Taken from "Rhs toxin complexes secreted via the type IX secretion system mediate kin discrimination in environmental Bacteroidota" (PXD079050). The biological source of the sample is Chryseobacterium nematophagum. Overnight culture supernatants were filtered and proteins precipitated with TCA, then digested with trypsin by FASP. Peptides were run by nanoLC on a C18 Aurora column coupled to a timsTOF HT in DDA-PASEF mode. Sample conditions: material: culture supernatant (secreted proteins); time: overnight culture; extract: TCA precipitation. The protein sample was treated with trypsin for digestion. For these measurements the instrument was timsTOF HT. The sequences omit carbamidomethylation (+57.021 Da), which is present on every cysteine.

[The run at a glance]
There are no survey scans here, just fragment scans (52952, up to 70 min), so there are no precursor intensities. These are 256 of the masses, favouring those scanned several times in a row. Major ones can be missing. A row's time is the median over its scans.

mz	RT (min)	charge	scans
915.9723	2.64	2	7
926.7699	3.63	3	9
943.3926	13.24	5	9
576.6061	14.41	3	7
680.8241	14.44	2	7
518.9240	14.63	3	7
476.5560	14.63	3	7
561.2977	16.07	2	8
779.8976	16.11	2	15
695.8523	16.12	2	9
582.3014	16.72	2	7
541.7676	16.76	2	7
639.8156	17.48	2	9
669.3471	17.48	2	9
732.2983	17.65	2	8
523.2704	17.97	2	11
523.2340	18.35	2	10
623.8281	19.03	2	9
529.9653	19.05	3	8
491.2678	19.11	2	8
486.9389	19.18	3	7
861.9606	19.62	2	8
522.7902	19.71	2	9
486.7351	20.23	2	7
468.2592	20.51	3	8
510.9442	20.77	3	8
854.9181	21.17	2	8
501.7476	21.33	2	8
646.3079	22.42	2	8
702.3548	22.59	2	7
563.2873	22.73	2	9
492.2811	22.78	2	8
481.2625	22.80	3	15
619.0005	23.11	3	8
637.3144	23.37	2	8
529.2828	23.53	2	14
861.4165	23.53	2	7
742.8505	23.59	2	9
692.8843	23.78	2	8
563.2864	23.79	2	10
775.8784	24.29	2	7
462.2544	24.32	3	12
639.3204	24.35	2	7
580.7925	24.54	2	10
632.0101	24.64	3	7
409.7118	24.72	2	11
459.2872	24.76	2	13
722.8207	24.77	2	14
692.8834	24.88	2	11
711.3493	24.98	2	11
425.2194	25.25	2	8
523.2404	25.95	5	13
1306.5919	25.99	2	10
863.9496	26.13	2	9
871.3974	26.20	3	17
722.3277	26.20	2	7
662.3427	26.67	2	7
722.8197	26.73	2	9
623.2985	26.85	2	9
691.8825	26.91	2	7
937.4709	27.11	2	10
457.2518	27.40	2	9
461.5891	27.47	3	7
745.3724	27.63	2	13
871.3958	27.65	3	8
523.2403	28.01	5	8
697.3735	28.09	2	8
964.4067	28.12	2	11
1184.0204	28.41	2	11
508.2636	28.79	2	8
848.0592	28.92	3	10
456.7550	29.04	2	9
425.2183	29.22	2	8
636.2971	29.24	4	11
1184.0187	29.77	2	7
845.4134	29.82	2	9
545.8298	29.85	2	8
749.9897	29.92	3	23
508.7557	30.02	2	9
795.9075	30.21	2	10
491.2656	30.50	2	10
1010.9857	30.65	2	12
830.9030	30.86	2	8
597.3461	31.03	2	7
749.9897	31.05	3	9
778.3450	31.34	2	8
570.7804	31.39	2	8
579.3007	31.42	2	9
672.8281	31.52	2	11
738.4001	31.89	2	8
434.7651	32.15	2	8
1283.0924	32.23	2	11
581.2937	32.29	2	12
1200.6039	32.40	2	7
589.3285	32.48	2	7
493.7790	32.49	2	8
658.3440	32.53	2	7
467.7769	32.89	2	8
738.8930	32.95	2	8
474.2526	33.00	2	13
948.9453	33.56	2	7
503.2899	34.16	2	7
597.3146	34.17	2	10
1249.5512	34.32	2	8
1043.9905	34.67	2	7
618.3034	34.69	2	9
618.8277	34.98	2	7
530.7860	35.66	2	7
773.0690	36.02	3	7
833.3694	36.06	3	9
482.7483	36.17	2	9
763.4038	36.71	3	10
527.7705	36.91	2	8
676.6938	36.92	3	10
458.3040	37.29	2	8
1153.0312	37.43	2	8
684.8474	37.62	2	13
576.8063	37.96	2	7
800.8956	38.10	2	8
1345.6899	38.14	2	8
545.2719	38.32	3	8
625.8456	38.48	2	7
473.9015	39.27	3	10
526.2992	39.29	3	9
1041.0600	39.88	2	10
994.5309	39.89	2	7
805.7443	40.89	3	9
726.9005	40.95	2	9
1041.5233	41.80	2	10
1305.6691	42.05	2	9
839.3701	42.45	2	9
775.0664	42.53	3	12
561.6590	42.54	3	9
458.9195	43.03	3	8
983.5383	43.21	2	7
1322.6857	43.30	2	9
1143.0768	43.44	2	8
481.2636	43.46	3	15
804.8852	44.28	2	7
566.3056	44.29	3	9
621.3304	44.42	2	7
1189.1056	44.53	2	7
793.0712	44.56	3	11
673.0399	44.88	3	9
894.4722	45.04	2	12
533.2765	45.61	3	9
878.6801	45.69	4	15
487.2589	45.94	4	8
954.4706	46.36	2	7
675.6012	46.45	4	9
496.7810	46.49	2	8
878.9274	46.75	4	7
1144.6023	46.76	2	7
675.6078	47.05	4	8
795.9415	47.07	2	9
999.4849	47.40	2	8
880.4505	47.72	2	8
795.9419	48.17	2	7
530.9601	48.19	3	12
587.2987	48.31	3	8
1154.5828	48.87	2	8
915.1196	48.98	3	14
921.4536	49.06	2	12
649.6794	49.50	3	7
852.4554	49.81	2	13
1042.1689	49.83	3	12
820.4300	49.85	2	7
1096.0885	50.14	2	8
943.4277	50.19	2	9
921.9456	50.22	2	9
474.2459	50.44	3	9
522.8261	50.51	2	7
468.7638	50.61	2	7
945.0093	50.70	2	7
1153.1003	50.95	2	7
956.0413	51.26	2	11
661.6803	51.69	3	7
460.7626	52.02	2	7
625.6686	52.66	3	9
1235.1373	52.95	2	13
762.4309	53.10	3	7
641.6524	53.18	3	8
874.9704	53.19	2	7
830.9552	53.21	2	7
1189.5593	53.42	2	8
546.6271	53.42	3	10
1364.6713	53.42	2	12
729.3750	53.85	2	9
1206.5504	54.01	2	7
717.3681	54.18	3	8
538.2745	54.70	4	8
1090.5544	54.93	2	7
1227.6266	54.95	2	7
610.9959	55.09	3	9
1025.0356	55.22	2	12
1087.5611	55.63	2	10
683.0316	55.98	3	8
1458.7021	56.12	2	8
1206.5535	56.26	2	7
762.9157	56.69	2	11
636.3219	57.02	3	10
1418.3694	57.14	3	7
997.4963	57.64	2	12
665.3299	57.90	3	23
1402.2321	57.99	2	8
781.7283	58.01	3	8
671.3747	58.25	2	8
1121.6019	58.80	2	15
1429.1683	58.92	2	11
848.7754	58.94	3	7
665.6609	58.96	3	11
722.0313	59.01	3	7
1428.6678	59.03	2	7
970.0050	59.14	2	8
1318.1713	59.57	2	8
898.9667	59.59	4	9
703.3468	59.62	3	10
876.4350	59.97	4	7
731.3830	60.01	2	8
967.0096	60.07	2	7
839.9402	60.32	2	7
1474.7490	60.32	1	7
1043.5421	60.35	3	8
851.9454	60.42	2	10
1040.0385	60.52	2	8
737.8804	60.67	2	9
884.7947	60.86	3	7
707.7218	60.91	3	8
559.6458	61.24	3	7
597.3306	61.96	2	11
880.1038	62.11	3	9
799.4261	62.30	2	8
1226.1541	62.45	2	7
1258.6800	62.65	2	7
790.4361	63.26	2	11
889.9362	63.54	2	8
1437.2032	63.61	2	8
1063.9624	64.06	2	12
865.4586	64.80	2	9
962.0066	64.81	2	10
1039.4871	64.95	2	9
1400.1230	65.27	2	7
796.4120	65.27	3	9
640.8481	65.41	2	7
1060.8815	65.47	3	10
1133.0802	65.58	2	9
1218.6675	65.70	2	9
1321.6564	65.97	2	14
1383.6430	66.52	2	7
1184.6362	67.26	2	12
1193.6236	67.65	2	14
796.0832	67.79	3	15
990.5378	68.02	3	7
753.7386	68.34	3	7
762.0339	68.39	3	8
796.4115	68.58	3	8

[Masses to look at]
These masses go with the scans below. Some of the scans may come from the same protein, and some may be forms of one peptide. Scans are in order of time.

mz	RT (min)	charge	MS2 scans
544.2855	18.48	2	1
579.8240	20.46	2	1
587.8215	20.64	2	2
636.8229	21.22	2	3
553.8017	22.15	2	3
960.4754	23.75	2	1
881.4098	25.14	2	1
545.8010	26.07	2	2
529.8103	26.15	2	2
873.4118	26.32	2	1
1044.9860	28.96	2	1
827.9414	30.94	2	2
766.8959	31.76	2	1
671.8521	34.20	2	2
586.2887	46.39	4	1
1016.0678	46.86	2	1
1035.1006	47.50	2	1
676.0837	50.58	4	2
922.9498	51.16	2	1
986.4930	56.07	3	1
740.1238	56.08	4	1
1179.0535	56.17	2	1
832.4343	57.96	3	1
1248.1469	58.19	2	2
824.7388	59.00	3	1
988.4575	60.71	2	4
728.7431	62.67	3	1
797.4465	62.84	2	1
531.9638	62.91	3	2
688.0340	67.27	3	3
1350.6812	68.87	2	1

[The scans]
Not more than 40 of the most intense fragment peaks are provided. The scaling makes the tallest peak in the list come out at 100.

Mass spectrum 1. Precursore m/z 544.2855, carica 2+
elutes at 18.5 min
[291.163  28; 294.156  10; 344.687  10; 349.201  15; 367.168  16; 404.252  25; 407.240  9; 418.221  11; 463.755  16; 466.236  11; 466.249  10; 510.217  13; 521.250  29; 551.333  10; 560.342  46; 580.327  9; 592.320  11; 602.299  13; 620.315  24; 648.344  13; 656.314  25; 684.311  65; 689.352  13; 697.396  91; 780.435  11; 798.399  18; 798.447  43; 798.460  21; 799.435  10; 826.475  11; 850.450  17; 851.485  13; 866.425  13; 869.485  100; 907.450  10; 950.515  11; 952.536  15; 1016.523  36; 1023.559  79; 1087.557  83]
Matched peaks:
mz,ion
291.163,y3+
404.252,y4+
560.342,y6+
697.396,y7+
349.201,y7++
798.447,y8+
869.485,y9+
1016.523,y10+
684.311,b7+
780.435,y8-H2O+
851.485,y9-H2O+
510.217,b5-H2O+
521.250,b6-CH4SO+
620.315,b7-CH4SO+
866.425,b9-H2O+
656.314,a7+
1087.557,precursor+
294.156,int HGV
407.240,int HGVL
Best hit: AM(ox)ATHGVLSGK (secure, 99%)
Source protein: ribose-phosphate diphosphokinase (D1631_02560, A0A3M7TBM9)

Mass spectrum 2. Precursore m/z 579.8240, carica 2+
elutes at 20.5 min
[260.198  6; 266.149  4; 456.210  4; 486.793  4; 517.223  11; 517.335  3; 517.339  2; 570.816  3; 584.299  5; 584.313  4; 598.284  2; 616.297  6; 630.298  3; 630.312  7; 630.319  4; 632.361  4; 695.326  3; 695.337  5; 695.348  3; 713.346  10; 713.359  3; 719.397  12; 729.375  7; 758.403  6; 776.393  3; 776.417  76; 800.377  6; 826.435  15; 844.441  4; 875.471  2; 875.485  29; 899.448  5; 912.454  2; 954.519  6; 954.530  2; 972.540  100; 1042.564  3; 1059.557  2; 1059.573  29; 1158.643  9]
Matched peaks:
mz,ion
260.198,y2+
517.335,y4+
632.361,y5+
719.397,y6+
776.417,y7+
875.485,y8+
972.540,y9+
1059.573,y10+
899.448,b9+
758.403,y7-H2O+
954.530,y9-H2O+
266.149,b3-H2O+
570.816,precursor-H2O++
1158.643,precursor+
456.210,int PVGSD
Best hit: VSPVGSDKEIK (secure, 99%)
Source protein: Sigma-54-dependent Fis family transcriptional regulator (D1631_10315, A0A3M7TFD0)

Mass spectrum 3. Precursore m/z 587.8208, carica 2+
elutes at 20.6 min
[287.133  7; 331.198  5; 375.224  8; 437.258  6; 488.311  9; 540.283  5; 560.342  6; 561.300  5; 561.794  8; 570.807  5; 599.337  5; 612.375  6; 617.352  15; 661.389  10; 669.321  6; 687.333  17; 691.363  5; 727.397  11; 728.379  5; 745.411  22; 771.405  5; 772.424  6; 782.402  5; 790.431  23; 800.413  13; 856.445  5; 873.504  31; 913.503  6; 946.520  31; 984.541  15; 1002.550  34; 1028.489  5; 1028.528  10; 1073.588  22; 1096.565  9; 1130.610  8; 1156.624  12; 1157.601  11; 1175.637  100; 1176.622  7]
Matched peaks:
mz,ion
375.224,y3+
488.311,y4+
617.352,y5+
745.411,y6+
873.504,y7+
437.258,y7++
1002.550,y8+
1073.588,y9+
687.333,b6+
800.413,b7+
913.503,b8+
1028.528,b9+
599.337,y5-H2O+
727.397,y6-H2O+
728.379,y6-NH3+
984.541,y8-H2O+
540.283,b5-H2O+
669.321,b6-H2O+
782.402,b7-H2O+
772.424,a7+
Best hit: TAEKQELLDK (secure, 99%)
Source protein: Ribosomal silencing factor RsfS (rsfS, A0A3M7LFU5)

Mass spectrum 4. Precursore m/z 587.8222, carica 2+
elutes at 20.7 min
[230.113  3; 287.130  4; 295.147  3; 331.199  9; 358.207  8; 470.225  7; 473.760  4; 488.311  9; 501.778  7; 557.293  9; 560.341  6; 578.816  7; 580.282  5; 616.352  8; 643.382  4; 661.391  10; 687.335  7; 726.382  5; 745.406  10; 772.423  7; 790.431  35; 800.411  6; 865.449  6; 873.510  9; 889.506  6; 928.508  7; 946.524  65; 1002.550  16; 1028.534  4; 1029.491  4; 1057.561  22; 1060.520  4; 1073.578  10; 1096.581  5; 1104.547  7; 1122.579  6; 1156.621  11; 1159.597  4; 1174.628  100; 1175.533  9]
Same precursor as scan 3 and at about the same time. Recurring here: that scan's b6+, b7+, b9+, y4+, y6+, y7+, y8+ and y9+.
Matched peaks:
mz,ion
488.311,y4+
745.406,y6+
873.510,y7+
1002.550,y8+
501.778,y8++
1073.578,y9+
687.335,b6+
800.411,b7+
1028.534,b9+
772.423,a7+
578.816,precursor-H2O++
1174.628,precursor+
Best hit: TAEKQELLDK (secure, 99%)
Source protein: Ribosomal silencing factor RsfS (rsfS, A0A3M7LFU5)

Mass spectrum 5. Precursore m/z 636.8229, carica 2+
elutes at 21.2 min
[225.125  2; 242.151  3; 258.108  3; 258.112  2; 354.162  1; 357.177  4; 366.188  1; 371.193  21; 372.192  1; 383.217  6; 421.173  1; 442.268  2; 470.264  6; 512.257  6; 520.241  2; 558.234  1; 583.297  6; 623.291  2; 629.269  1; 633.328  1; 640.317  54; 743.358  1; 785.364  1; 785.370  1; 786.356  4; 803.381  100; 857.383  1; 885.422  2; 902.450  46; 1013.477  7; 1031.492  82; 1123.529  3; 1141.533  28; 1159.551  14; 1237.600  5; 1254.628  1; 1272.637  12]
Matched peaks:
mz,ion
383.217,y3+
512.257,y4+
583.297,y5+
640.317,y6+
803.381,y7+
902.450,y8+
1031.492,y9+
1159.551,y10+
242.151,b2+
371.193,b3+
470.264,b4+
633.328,b5+
366.188,y3-NH3+
623.291,y6-NH3+
785.370,y7-H2O+
786.356,y7-NH3+
885.422,y8-NH3+
1013.477,y9-H2O+
1141.533,y10-H2O+
225.125,b2-NH3+
354.162,b3-NH3+
442.268,a4+
1272.637,precursor+
258.108,int QE
357.177,int QEV
421.173,int YGAE
520.241,int QEVY
Best hit: IQEVYGAEHAR (secure, 99%)
Source protein: inorganic diphosphatase (D1632_10190, A0A3M7LB11)

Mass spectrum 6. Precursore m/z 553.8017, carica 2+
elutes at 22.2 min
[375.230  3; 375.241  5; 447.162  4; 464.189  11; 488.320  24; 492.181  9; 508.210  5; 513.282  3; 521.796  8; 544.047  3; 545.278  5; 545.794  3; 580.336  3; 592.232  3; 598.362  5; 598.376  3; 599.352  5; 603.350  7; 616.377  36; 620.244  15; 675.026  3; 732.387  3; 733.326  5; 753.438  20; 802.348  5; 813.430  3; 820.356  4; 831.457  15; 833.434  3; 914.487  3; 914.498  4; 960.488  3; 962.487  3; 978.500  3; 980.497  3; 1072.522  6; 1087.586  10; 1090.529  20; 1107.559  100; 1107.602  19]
Matched peaks:
mz,ion
603.350,y5+
732.387,y6+
831.457,y7+
978.500,y8+
914.498,y8-CH4SO+
960.488,y8-H2O+
521.796,precursor-CH4SO++
545.278,precursor-NH3++
Best hit: KM(ox)VESLVER (probable, 90%)
Source protein: Iron-sulfur cluster carrier protein (D1632_06995, A0A3M7LCY6)

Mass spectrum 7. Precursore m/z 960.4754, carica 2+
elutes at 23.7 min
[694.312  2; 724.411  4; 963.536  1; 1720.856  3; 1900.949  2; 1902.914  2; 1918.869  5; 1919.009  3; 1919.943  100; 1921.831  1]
Matched peaks:
mz,ion
724.411,y7+
1720.856,y15+
694.312,b6+
1919.943,precursor+
Best hit: AQHELDEMNKPGAVQPR (uncertain, 60%)
Source protein: Uncharacterized protein (D1632_02595, A0A3M7LDS7), if the peptide is right

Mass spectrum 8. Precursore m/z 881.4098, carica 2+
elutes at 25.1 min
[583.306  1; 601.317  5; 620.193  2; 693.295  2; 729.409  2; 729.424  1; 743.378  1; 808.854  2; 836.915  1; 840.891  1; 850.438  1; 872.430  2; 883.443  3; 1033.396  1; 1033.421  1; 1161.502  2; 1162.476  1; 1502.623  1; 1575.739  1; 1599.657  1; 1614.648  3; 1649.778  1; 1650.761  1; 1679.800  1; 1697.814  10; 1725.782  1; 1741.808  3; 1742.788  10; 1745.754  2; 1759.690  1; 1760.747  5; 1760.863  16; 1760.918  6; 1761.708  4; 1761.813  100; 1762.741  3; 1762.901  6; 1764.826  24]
Matched peaks:
mz,ion
601.317,y5+
729.409,y6+
743.378,y12++
620.193,b5+
1033.396,b8+
1161.502,b9+
1502.623,b12+
583.306,y5-H2O+
1761.813,precursor+
Best hit: M(ox)ENNDYHLKPEDIK (probable, 90%)
Source protein: Uncharacterized protein (D1632_02595, A0A3M7LDS7)

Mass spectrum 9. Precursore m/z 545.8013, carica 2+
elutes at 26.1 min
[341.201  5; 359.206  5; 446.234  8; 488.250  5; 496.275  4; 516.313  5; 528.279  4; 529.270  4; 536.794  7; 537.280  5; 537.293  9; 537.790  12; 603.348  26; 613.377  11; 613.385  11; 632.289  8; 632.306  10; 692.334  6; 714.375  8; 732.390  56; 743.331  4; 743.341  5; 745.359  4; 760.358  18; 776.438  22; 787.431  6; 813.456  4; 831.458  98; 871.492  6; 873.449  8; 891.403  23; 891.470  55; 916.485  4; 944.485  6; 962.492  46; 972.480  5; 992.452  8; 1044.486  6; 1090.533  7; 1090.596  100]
Compared with scan 6, the neutral mass is about 16.00 Da lighter. The peaks in common include scan 6's y5+, y6+ and y7+. Shifted by that mass: that scan's y8+ to 962.492.
Matched peaks:
mz,ion
516.313,y4+
603.348,y5+
732.390,y6+
831.458,y7+
962.492,y8+
359.206,b3+
488.250,b4+
787.431,b7+
916.485,b8+
714.375,y6-H2O+
813.456,y7-H2O+
944.485,y8-H2O+
341.201,b3-H2O+
536.794,precursor-H2O++
537.280,precursor-NH3++
1090.596,precursor+
Best hit: KMVESLVER (secure, 99%)
Source protein: Iron-sulfur cluster carrier protein (D1632_06995, A0A3M7LCY6)

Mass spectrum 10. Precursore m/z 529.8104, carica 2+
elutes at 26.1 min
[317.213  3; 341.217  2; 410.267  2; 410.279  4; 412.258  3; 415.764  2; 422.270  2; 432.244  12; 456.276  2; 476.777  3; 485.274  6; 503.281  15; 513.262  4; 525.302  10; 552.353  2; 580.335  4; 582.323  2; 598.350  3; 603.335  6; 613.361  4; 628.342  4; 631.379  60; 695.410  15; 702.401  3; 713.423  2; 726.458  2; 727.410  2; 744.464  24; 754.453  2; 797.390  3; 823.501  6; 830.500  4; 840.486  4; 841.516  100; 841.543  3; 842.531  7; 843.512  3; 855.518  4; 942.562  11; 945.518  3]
Matched peaks: -
Best hit: none found

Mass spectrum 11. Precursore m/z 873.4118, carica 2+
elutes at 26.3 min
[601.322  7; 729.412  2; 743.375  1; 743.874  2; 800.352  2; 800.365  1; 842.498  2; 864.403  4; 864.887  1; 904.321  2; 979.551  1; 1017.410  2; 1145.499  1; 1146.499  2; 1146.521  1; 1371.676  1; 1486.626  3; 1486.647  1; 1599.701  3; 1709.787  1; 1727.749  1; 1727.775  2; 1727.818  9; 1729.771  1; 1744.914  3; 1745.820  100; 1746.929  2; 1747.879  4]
Compared with scan 8, this peptide measures about 16.00 Da lighter. Shared peaks include that scan's y5+, y6+ and y12++. Moved by the same mass: that scan's b8+ to 1017.410, b9+ to 1145.499, b12+ to 1486.626.
Matched peaks:
mz,ion
601.322,y5+
729.412,y6+
842.498,y7+
979.551,y8+
1371.676,y11+
743.375,y12++
904.321,b7+
1017.410,b8+
1145.499,b9+
1486.626,b12+
1599.701,b13+
800.365,b13++
864.403,precursor-H2O++
864.887,precursor-NH3++
1745.820,precursor+
743.874,y12++ 13C
Best hit: MENNDYHLKPEDIK (secure, 99%)
Source protein: Uncharacterized protein (D1632_02595, A0A3M7LDS7)

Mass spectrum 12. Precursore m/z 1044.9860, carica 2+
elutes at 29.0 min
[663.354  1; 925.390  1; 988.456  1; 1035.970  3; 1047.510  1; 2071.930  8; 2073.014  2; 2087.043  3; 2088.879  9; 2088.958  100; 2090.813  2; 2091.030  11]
Matched peaks:
mz,ion
663.354,y5+
925.390,b9+
1035.970,precursor-H2O++
2088.958,precursor+
Best hit: NHTGNMGNVTANNTPDLYR (uncertain, 60%)
Source protein: Copper-binding protein MbnP-like domain-containing protein (D1631_01695, A0A3M7TBJ7), if the peptide is right

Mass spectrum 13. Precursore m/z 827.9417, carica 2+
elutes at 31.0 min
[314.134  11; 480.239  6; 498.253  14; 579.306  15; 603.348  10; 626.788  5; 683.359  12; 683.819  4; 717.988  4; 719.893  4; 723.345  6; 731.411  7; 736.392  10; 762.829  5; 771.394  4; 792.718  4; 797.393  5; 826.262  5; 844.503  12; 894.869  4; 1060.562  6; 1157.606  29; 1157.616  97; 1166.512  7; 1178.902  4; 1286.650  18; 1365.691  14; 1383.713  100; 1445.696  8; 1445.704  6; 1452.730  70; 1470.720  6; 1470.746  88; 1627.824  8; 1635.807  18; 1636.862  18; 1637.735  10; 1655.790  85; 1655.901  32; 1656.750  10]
Matched peaks:
mz,ion
603.348,y5+
731.411,y6+
844.503,y7+
1060.562,y9+
1157.616,y10+
579.306,y10++
1286.650,y11+
1383.713,y12+
1470.746,y13+
771.394,y14++
498.253,b5+
1365.691,y12-H2O+
683.359,y12-H2O++
1452.730,y13-H2O+
480.239,b5-H2O+
314.134,int SPE
Best hit: IASPEPSEIQQSQIK (secure, 99%)
Source protein: Iron-sulfur cluster carrier protein (D1632_06995, A0A3M7LCY6)

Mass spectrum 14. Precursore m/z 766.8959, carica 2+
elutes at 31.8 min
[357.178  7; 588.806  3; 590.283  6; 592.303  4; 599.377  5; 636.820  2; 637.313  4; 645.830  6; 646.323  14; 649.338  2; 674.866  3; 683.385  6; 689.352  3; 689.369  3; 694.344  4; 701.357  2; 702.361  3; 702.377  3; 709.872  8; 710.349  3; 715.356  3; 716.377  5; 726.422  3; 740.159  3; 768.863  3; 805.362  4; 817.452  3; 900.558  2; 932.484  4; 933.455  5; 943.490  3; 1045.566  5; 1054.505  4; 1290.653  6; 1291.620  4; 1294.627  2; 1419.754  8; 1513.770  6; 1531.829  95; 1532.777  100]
Matched peaks:
mz,ion
590.283,y6+
689.352,y7+
817.452,y8+
932.484,y9+
1045.566,y10+
588.806,y11++
1291.620,y12+
646.323,y12++
710.349,y13++
357.178,b3+
943.490,b8+
637.313,y12-H2O++
701.357,y13-H2O++
1532.777,precursor+
Best hit: IQDMIDKVAASDAR (secure, 99%)
Source protein: Sigma-54-dependent Fis family transcriptional regulator (D1631_10315, A0A3M7TFD0)

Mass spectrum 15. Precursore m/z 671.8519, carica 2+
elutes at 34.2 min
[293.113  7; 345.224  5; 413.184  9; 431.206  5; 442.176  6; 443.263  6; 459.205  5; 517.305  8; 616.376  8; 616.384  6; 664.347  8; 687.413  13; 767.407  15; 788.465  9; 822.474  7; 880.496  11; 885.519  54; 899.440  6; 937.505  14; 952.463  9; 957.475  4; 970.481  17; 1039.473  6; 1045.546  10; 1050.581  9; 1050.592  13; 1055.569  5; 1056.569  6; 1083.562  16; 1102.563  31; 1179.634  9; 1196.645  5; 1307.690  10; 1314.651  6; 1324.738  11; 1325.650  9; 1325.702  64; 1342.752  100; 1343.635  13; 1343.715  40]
Matched peaks:
mz,ion
822.474,y7+
937.505,y8+
1050.581,y9+
1179.634,y10+
293.113,b2+
431.206,b7-H2O++
Best hit: YEIDKETGFLK (probable, 90%)
Source protein: inorganic diphosphatase (D1632_10190, A0A3M7LB11)

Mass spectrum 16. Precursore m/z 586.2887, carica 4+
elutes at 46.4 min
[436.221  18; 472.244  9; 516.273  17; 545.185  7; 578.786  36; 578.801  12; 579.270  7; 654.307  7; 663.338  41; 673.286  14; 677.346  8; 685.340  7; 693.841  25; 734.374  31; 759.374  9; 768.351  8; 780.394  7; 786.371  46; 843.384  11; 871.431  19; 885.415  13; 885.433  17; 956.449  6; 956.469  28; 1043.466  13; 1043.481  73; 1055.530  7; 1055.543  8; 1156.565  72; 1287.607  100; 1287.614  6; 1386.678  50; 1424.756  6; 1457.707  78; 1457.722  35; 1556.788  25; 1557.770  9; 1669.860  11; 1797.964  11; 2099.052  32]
Matched peaks:
mz,ion
516.273,y4+
663.338,y5+
734.374,y6+
871.431,y7+
436.221,y7++
1043.481,y9+
1156.565,y10+
578.786,y10++
1287.607,y11+
1386.678,y12+
693.841,y12++
1457.707,y13+
1556.788,y14+
1669.860,y15+
1797.964,y16+
2099.052,y19+
545.185,b6+
673.286,b7+
786.371,b8+
885.433,b9+
956.469,b10+
1055.543,b11+
768.351,b8-H2O+
472.244,int DDKI
Best hit: GGEADDKIVAVMIGDHAFGHFR (secure, 99%)
Source protein: inorganic diphosphatase (D1632_10190, A0A3M7LB11)

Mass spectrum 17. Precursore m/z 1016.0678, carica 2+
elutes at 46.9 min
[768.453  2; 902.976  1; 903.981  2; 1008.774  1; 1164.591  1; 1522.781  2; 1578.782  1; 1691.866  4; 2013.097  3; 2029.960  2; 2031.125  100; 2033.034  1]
Matched peaks:
mz,ion
1164.591,y10+
1578.782,y15+
1691.866,y16+
902.976,y17++
768.453,b8+
Best hit: LIILGGNSVSKEDVANFVR (probable, 90%)
Source protein: Sigma-54-dependent Fis family transcriptional regulator (D1631_10315, A0A3M7TFD0)

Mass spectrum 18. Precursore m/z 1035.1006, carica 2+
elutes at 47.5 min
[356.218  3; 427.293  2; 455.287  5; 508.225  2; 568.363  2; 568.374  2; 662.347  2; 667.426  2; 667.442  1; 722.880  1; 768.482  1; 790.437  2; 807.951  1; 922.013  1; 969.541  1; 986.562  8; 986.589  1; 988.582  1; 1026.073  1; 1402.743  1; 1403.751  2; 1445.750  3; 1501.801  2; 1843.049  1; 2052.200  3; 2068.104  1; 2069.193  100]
Matched peaks:
mz,ion
662.347,y6+
790.437,y7+
986.562,y9+
1402.743,y13+
1501.801,y14+
807.951,y15++
1843.049,y17+
922.013,y17++
356.218,b3+
455.287,b4+
568.374,b5+
667.442,b6+
768.482,b7+
969.541,y9-NH3+
427.293,a4+
1026.073,precursor-H2O++
2069.193,precursor+
Best hit: LLEVIVTDSIPVKNNLSSK (secure, 99%)
Source protein: ribose-phosphate diphosphokinase (D1631_02560, A0A3M7TBM9)

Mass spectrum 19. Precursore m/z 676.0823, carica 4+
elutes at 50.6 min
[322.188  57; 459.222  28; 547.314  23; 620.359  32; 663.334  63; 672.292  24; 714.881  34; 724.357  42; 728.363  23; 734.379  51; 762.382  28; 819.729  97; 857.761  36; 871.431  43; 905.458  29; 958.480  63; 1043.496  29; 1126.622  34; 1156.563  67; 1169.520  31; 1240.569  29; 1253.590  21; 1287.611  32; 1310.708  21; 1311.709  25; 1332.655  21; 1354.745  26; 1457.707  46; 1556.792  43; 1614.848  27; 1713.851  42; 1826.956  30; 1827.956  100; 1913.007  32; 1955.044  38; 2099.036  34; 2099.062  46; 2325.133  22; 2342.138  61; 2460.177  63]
Relative to scan 16, the neutral mass is about 359.17 Da heavier. Shared peaks include that scan's y6+, y7+, y9+, y10+, y11+, y13+, y14+ and y19+.
Matched peaks:
mz,ion
322.188,y2+
663.334,y5+
734.379,y6+
871.431,y7+
1043.496,y9+
1156.563,y10+
1287.611,y11+
1457.707,y13+
1556.792,y14+
1913.007,y17+
2099.062,y19+
762.382,y21+++
2342.138,y22+
819.729,y23+++
2325.133,y22-NH3+
Best hit: MIDGGEADDKIVAVMIGDHAFGHFR (secure, 99%)
Source protein: inorganic diphosphatase (D1632_10190, A0A3M7LB11)

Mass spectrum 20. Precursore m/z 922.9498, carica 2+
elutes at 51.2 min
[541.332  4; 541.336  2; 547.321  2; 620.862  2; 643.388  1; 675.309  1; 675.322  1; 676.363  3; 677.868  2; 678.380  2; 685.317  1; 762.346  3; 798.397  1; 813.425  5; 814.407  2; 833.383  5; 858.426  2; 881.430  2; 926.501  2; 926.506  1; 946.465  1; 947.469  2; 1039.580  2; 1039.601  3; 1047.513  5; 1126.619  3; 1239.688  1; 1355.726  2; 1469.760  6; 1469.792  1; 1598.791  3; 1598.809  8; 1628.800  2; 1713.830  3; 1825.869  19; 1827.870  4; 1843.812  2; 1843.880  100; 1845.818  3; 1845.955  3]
Matched peaks:
mz,ion
675.309,y7+
762.346,y8+
833.383,y9+
946.465,y10+
1047.513,y11+
685.317,b6+
798.397,b7+
1598.791,y16-H2O+
881.430,b8-H2O+
947.469,y10+ 13C
Best hit: DLNLDNLTIASPDMGGAK (probable, 90%)
Source protein: ribose-phosphate diphosphokinase (D1631_02560, A0A3M7TBM9)

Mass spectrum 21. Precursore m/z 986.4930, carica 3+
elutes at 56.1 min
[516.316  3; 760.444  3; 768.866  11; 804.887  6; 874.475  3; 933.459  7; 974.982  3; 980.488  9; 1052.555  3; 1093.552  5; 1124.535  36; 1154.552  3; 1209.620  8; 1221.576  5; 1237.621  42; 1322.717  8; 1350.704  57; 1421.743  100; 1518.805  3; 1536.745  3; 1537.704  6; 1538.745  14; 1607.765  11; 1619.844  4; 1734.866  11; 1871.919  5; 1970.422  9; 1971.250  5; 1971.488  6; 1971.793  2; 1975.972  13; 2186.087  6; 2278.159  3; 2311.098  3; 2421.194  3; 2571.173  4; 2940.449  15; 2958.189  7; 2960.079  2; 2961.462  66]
Matched peaks:
mz,ion
516.316,y4+
760.444,y6+
874.475,y7+
768.866,y13++
1607.765,y14+
974.982,y17++
1124.535,b10+
1237.621,b11+
1350.704,b12+
1421.743,b13+
1518.805,b14+
1619.844,b15+
1734.866,b16+
933.459,b17++
2311.098,b21+
1221.576,b22++
2571.173,b23+
1209.620,a11+
1322.717,a12+
980.488,precursor-H2O+++
Best hit: ITDREGVTHDIIAPTDMSMNLMEVIR (secure, 99%)
Source protein: Ferredoxin (D1631_15280, A0A3M7THZ8)

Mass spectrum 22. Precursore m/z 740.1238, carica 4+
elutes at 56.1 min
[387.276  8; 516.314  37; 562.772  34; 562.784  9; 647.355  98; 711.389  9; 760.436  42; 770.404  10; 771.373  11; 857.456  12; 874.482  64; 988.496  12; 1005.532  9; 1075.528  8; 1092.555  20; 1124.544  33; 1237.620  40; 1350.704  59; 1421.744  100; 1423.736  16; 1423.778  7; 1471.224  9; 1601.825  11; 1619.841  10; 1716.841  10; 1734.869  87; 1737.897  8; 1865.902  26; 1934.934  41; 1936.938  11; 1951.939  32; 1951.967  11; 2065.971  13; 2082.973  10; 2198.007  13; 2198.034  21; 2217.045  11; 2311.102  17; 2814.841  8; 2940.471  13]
Same neutral mass as scan 21, at another charge and at about the same time. Recurring here: scan 21's b12+, b13+, b15+, b16+, b21+, y4+, y6+ and y7+.
Matched peaks:
mz,ion
387.276,y3+
516.314,y4+
647.355,y5+
760.436,y6+
874.482,y7+
1005.532,y8+
1092.555,y9+
1124.544,b10+
562.772,b10++
1237.620,b11+
1350.704,b12+
1421.744,b13+
1619.841,b15+
1734.869,b16+
1865.902,b17+
2198.034,b20+
2311.102,b21+
857.456,y7-NH3+
988.496,y8-NH3+
1075.528,y9-NH3+
1601.825,b15-H2O+
1716.841,b16-H2O+
1934.934,b18-H2O+
2065.971,b19-H2O+
Best hit: ITDREGVTHDIIAPTDMSMNLMEVIR (secure, 99%)
Source protein: Ferredoxin (D1631_15280, A0A3M7THZ8)

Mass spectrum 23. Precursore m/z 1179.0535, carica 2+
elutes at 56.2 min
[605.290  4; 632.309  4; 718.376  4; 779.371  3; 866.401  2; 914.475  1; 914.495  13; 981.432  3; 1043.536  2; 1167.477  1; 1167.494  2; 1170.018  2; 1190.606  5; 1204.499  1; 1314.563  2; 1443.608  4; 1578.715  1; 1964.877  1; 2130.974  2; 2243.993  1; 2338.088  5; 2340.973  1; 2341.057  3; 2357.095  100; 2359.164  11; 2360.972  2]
Matched peaks:
mz,ion
605.290,y5+
718.376,y6+
914.495,y8+
1043.536,y9+
1190.606,y10+
1578.715,y14+
2243.993,y19+
632.309,b5+
779.371,b6+
866.401,b7+
981.432,b8+
1167.494,b10+
1314.563,b11+
1443.608,b12+
1964.877,y17-H2O+
2357.095,precursor+
Best hit: INFQEFSDGEFEPVLDESVR (secure, 99%)
Source protein: ribose-phosphate diphosphokinase (D1631_02560, A0A3M7TBM9)

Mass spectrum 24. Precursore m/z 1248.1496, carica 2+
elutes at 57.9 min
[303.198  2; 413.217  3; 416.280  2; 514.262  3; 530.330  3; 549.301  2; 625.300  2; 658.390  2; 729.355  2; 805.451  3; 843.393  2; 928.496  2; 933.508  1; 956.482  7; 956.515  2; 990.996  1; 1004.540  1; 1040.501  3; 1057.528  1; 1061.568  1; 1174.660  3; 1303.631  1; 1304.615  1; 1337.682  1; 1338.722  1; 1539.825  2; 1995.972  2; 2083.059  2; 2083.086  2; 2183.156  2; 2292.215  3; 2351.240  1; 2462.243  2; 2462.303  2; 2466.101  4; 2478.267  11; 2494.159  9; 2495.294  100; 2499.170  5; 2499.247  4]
Matched peaks:
mz,ion
303.198,y3+
416.280,y4+
530.330,y5+
658.390,y6+
805.451,y7+
933.508,y8+
1061.568,y9+
1174.660,y10+
1539.825,y13+
2083.086,y18+
413.217,b4+
514.262,b5+
729.355,b7+
843.393,b8+
956.482,b9+
1057.528,b10+
2292.215,y20-H2O+
625.300,b6-NH3+
1040.501,b10-NH3+
1303.631,b12-H2O+
1304.615,b12-NH3+
2495.294,precursor+
Best hit: ANQVTQSNITTYLQQFQNLGVK (secure, 99%)
Source protein: T9SS C-terminal target domain-containing protein (D1632_10965, A0A3M7LF37)

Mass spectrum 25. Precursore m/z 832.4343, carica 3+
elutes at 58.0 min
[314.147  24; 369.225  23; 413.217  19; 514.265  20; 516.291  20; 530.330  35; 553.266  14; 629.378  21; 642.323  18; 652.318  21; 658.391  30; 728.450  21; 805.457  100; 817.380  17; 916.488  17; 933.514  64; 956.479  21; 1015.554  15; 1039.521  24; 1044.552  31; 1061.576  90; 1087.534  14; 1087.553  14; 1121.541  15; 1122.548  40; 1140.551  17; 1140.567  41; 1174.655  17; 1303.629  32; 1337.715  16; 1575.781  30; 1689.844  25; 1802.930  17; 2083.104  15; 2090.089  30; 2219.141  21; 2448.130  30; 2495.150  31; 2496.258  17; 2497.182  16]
The same neutral mass as scan 24, at another charge and at about the same time. The peaks in common include scan 24's b9+, y5+, y6+, y7+, y8+, y9+, y10+ and y18+.
Matched peaks:
mz,ion
530.330,y5+
658.391,y6+
805.457,y7+
933.514,y8+
1061.576,y9+
1174.655,y10+
1337.715,y11+
2083.104,y18+
314.147,b3+
413.217,b4+
514.265,b5+
642.323,b6+
956.479,b9+
916.488,y8-NH3+
1044.552,y9-NH3+
1039.521,b10-H2O+
1140.567,b11-H2O+
1303.629,b12-H2O+
Best hit: ANQVTQSNITTYLQQFQNLGVK (secure, 99%)
Source protein: T9SS C-terminal target domain-containing protein (D1632_10965, A0A3M7LF37)

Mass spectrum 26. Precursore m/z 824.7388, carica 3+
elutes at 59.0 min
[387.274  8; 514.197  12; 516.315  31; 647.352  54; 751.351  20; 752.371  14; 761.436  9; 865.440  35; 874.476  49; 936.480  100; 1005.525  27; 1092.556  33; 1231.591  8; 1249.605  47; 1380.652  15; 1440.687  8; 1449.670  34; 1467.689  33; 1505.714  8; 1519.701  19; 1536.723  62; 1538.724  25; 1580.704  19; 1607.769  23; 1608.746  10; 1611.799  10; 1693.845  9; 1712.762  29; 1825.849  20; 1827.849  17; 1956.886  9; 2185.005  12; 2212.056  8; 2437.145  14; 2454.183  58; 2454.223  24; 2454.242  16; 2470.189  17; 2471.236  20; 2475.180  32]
Against scan 21, the neutral mass is about 485.26 Da lighter. Recurring here: scan 21's y4+, y7+ and y14+. Moved by the same mass: that scan's b12+ to 865.440 (b8+ here), b13+ to 936.480 (b9+ here), b16+ to 1249.605 (b12+ here), b21+ to 1825.849 (b17+ here).
Matched peaks:
mz,ion
387.274,y3+
516.315,y4+
647.352,y5+
874.476,y7+
1005.525,y8+
1092.556,y9+
1536.723,y13+
1607.769,y14+
865.440,b8+
936.480,b9+
1249.605,b12+
1380.652,b13+
1467.689,b14+
1712.762,b16+
1825.849,b17+
1956.886,b18+
2185.005,b20+
1519.701,y13-NH3+
1231.591,b12-H2O+
1449.670,b14-H2O+
1580.704,b15-H2O+
Best hit: EGVTHDIIAPTDMSMNLMEVIR (secure, 99%)
Source protein: Ferredoxin (D1631_15280, A0A3M7THZ8)

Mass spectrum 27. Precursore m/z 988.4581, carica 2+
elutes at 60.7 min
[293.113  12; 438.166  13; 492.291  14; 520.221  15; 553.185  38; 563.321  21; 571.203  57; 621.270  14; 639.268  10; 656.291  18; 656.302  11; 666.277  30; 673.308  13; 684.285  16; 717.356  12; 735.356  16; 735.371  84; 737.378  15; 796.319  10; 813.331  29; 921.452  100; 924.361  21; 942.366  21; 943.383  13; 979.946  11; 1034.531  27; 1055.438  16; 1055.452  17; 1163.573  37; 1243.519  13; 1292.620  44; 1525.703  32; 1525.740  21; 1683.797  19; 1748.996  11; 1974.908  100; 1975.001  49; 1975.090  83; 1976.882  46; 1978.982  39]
Matched peaks:
mz,ion
492.291,y4+
563.321,y5+
735.371,y7+
921.452,y8+
1034.531,y9+
1163.573,y10+
1292.620,y11+
1683.797,y14+
293.113,b2+
571.203,b4+
684.285,b5+
813.331,b6+
942.366,b7+
1055.452,b8+
717.356,y7-H2O+
438.166,b3-H2O+
553.185,b4-H2O+
666.277,b5-H2O+
924.361,b7-H2O+
656.291,a5+
979.946,precursor-NH3++
Best hit: EYYDIEELWGDAMITK (secure, 99%)
Source protein: Ribosomal silencing factor RsfS (rsfS, A0A3M7LFU5)

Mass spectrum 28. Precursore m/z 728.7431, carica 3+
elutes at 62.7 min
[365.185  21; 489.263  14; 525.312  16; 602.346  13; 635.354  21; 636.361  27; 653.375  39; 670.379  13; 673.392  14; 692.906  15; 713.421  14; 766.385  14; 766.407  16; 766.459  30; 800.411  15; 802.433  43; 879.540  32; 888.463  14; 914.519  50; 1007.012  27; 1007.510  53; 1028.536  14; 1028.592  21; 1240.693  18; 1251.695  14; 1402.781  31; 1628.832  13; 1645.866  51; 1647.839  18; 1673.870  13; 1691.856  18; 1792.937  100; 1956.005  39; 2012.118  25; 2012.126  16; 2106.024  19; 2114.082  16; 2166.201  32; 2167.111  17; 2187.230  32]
Against scan 4, the neutral mass is about 1009.58 Da heavier. Recurring here: scan 4's b7+ and b9+. Moved by the same mass: that scan's y8+ to 2012.126 (y17+ here).
Matched peaks:
mz,ion
489.263,y4+
602.346,y5+
673.392,y6+
802.433,y7+
1028.592,y9+
636.361,y11++
692.906,y12++
2012.126,y17+
800.411,b7+
1028.536,b9+
635.354,b11++
1251.695,b11-H2O+
Best hit: TAEKQELLDKIIEAIQDVK (secure, 99%)
Source protein: Ribosomal silencing factor RsfS (rsfS, A0A3M7LFU5)

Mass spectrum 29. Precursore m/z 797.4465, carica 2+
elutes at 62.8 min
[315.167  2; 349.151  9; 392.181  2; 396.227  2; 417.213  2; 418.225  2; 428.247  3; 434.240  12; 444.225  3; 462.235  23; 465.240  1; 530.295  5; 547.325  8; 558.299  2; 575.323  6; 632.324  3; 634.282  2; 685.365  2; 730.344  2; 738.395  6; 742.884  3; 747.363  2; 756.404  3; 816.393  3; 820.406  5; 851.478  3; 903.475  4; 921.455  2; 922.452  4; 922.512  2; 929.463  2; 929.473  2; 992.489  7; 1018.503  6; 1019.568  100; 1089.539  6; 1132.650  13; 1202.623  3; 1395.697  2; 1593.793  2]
Matched peaks:
mz,ion
738.395,y6+
851.478,y7+
922.512,y8+
1132.650,y10+
349.151,b3+
462.235,b4+
575.323,b5+
1019.568,b9+
444.225,b4-H2O+
558.299,b5-NH3+
434.240,a4+
547.325,a5+
315.167,int SNI
Best hit: FSNIIPALYGFVPR (secure, 99%)
Source protein: inorganic diphosphatase (D1632_10190, A0A3M7LB11)
Likely co-fragmented peptide: IYDANGLSLLTSFATSTDVAEAK (3+, m/z 796.41): b3+ 392.181, y6+ 632.324, b6+ 634.282, b7+ 747.363, y8+ 820.406, y9+ 921.455, y10+ 992.489

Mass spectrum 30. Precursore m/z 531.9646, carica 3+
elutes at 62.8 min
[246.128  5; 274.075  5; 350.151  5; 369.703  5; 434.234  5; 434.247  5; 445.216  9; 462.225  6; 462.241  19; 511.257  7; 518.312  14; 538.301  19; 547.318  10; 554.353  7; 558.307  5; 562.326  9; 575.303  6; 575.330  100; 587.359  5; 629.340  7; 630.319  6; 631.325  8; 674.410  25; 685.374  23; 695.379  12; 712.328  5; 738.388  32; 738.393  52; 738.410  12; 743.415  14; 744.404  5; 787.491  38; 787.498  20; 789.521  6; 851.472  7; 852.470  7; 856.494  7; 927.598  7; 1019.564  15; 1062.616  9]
Same neutral mass as scan 29, in a different charge state and at about the same time. The peaks in common include scan 29's b4+, b5+, b9+, y6+ and y7+.
Matched peaks:
mz,ion
518.312,y4+
738.393,y6+
369.703,y6++
851.472,y7+
462.241,b4+
575.330,b5+
743.415,b7+
856.494,b8+
1019.564,b9+
558.307,y5-NH3+
445.216,b4-NH3+
852.470,y7+ 13C
Best hit: FSNIIPALYGFVPR (probable, 90%)
Source protein: inorganic diphosphatase (D1632_10190, A0A3M7LB11)

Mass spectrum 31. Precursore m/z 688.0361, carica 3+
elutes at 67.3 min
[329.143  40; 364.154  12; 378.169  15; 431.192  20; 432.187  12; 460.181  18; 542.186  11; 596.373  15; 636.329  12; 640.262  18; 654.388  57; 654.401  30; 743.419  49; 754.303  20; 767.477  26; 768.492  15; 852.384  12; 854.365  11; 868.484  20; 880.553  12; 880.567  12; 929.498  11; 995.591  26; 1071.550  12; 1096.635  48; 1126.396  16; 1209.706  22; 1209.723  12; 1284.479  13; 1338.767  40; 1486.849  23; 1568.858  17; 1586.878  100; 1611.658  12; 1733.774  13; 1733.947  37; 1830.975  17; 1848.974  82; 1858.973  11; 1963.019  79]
Matched peaks:
mz,ion
654.388,y6+
767.477,y7+
880.567,y8+
995.591,y9+
1096.635,y10+
1209.723,y11+
1338.767,y12+
743.419,y13++
1586.878,y14+
1733.947,y15+
1848.974,y16+
1963.019,y17+
329.143,b3+
1568.858,y14-H2O+
1830.975,y16-H2O+
378.169,int TFE
Best hit: VNDFTFEITDLLGHSLIK (secure, 99%)
Source protein: T9SS C-terminal target domain-containing protein (D1632_10965, A0A3M7LF37)

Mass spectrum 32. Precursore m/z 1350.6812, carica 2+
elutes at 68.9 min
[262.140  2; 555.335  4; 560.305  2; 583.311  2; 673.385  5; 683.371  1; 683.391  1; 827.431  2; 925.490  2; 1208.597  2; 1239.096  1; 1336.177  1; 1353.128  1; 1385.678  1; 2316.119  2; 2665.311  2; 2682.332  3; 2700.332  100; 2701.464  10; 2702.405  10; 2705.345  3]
Matched peaks:
mz,ion
262.140,y2+
560.305,y5+
673.385,y6+
1385.678,y12+
2316.119,y23+
555.335,b5+
683.391,b7+
2700.332,precursor+
Best hit: WVVAVGACASSGGIFDTYSVLQGIDK (probable, 90%)
Source protein: NADH-quinone oxidoreductase subunit B (nuoB, A0A3M7TD26)

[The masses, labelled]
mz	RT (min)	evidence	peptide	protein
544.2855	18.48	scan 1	AM(ox)ATHGVLSGK	ribose-phosphate diphosphokinase (A0A3M7TBM9)
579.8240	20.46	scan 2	VSPVGSDKEIK	Sigma-54-dependent Fis family transcriptional regulator (A0A3M7TFD0)
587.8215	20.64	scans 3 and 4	TAEKQELLDK	rsfS
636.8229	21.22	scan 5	IQEVYGAEHAR	inorganic diphosphatase (A0A3M7LB11)
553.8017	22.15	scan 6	KM(ox)VESLVER	Iron-sulfur cluster carrier protein (A0A3M7LCY6)
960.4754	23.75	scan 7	AQHELDEMNKPGAVQPR (uncertain)	Uncharacterized protein (A0A3M7LDS7), if the peptide is right
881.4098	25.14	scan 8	M(ox)ENNDYHLKPEDIK	Uncharacterized protein (A0A3M7LDS7)
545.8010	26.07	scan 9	KMVESLVER	Iron-sulfur cluster carrier protein (A0A3M7LCY6)
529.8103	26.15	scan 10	unknown	-
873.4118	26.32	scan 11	MENNDYHLKPEDIK	Uncharacterized protein (A0A3M7LDS7)
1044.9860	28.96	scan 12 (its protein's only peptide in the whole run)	NHTGNMGNVTANNTPDLYR (uncertain)	Copper-binding protein MbnP-like domain-containing protein (A0A3M7TBJ7), if the peptide is right (rests on one peptide)
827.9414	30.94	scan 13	IASPEPSEIQQSQIK	Iron-sulfur cluster carrier protein (A0A3M7LCY6)
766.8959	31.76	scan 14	IQDMIDKVAASDAR	Sigma-54-dependent Fis family transcriptional regulator (A0A3M7TFD0)
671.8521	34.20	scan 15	YEIDKETGFLK	inorganic diphosphatase (A0A3M7LB11)
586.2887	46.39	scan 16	GGEADDKIVAVMIGDHAFGHFR	inorganic diphosphatase (A0A3M7LB11)
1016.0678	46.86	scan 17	LIILGGNSVSKEDVANFVR	Sigma-54-dependent Fis family transcriptional regulator (A0A3M7TFD0)
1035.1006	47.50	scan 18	LLEVIVTDSIPVKNNLSSK	ribose-phosphate diphosphokinase (A0A3M7TBM9)
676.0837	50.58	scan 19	MIDGGEADDKIVAVMIGDHAFGHFR	inorganic diphosphatase (A0A3M7LB11)
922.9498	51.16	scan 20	DLNLDNLTIASPDMGGAK	ribose-phosphate diphosphokinase (A0A3M7TBM9)
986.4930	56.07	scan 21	ITDREGVTHDIIAPTDMSMNLMEVIR	Ferredoxin (A0A3M7THZ8)
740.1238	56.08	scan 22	ITDREGVTHDIIAPTDMSMNLMEVIR	Ferredoxin (A0A3M7THZ8)
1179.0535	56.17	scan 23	INFQEFSDGEFEPVLDESVR	ribose-phosphate diphosphokinase (A0A3M7TBM9)
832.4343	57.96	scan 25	ANQVTQSNITTYLQQFQNLGVK	T9SS C-terminal target domain-containing protein (A0A3M7LF37)
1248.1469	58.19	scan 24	ANQVTQSNITTYLQQFQNLGVK	T9SS C-terminal target domain-containing protein (A0A3M7LF37)
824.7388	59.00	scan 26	EGVTHDIIAPTDMSMNLMEVIR	Ferredoxin (A0A3M7THZ8)
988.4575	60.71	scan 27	EYYDIEELWGDAMITK	rsfS
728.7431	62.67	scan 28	TAEKQELLDKIIEAIQDVK	rsfS
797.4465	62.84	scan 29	FSNIIPALYGFVPR	inorganic diphosphatase (A0A3M7LB11)
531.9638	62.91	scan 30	FSNIIPALYGFVPR	inorganic diphosphatase (A0A3M7LB11)
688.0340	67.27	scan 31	VNDFTFEITDLLGHSLIK	T9SS C-terminal target domain-containing protein (A0A3M7LF37)
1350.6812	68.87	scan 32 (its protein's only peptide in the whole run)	WVVAVGACASSGGIFDTYSVLQGIDK	nuoB (rests on one peptide)

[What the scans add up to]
- Scans 1, 18, 20 and 23: 4 peptides of ribose-phosphate diphosphokinase (D1631_02560, A0A3M7TBM9). These scans cover residues 32-51, 158-175, 245-255 and 265-283 of its 312 residues.
- Scans 2, 14 and 17: 3 peptides of Sigma-54-dependent Fis family transcriptional regulator (D1631_10315, A0A3M7TFD0). These scans cover residues 158-171, 269-279 and 375-393 of its 394 residues.
- Scans 3, 4, 27 and 28: 3 peptides of Ribosomal silencing factor RsfS (rsfS, A0A3M7LFU5). These scans cover residues 4-22 and 102-117 of its 122 residues.
- Scans 5, 15, 16, 19, 29 and 30: 5 peptides of inorganic diphosphatase (D1632_10190, A0A3M7LB11). These scans cover residues 37-47, 54-67, 121-145 and 177-187 of its 203 residues.
- Scans 6, 9 and 13: 2 peptides of Iron-sulfur cluster carrier protein (D1632_06995, A0A3M7LCY6). These scans cover residues 69-83 and 337-345 of its 368 residues.
- Scans 21, 22 and 26: 2 peptides of Ferredoxin (D1631_15280, A0A3M7THZ8). These scans cover residues 8-33 of its 109 residues.
- Scans 24, 25 and 31: 2 peptides of T9SS C-terminal target domain-containing protein (D1632_10965, A0A3M7LF37). These scans cover residues 31-52 and 340-357 of its 393 residues.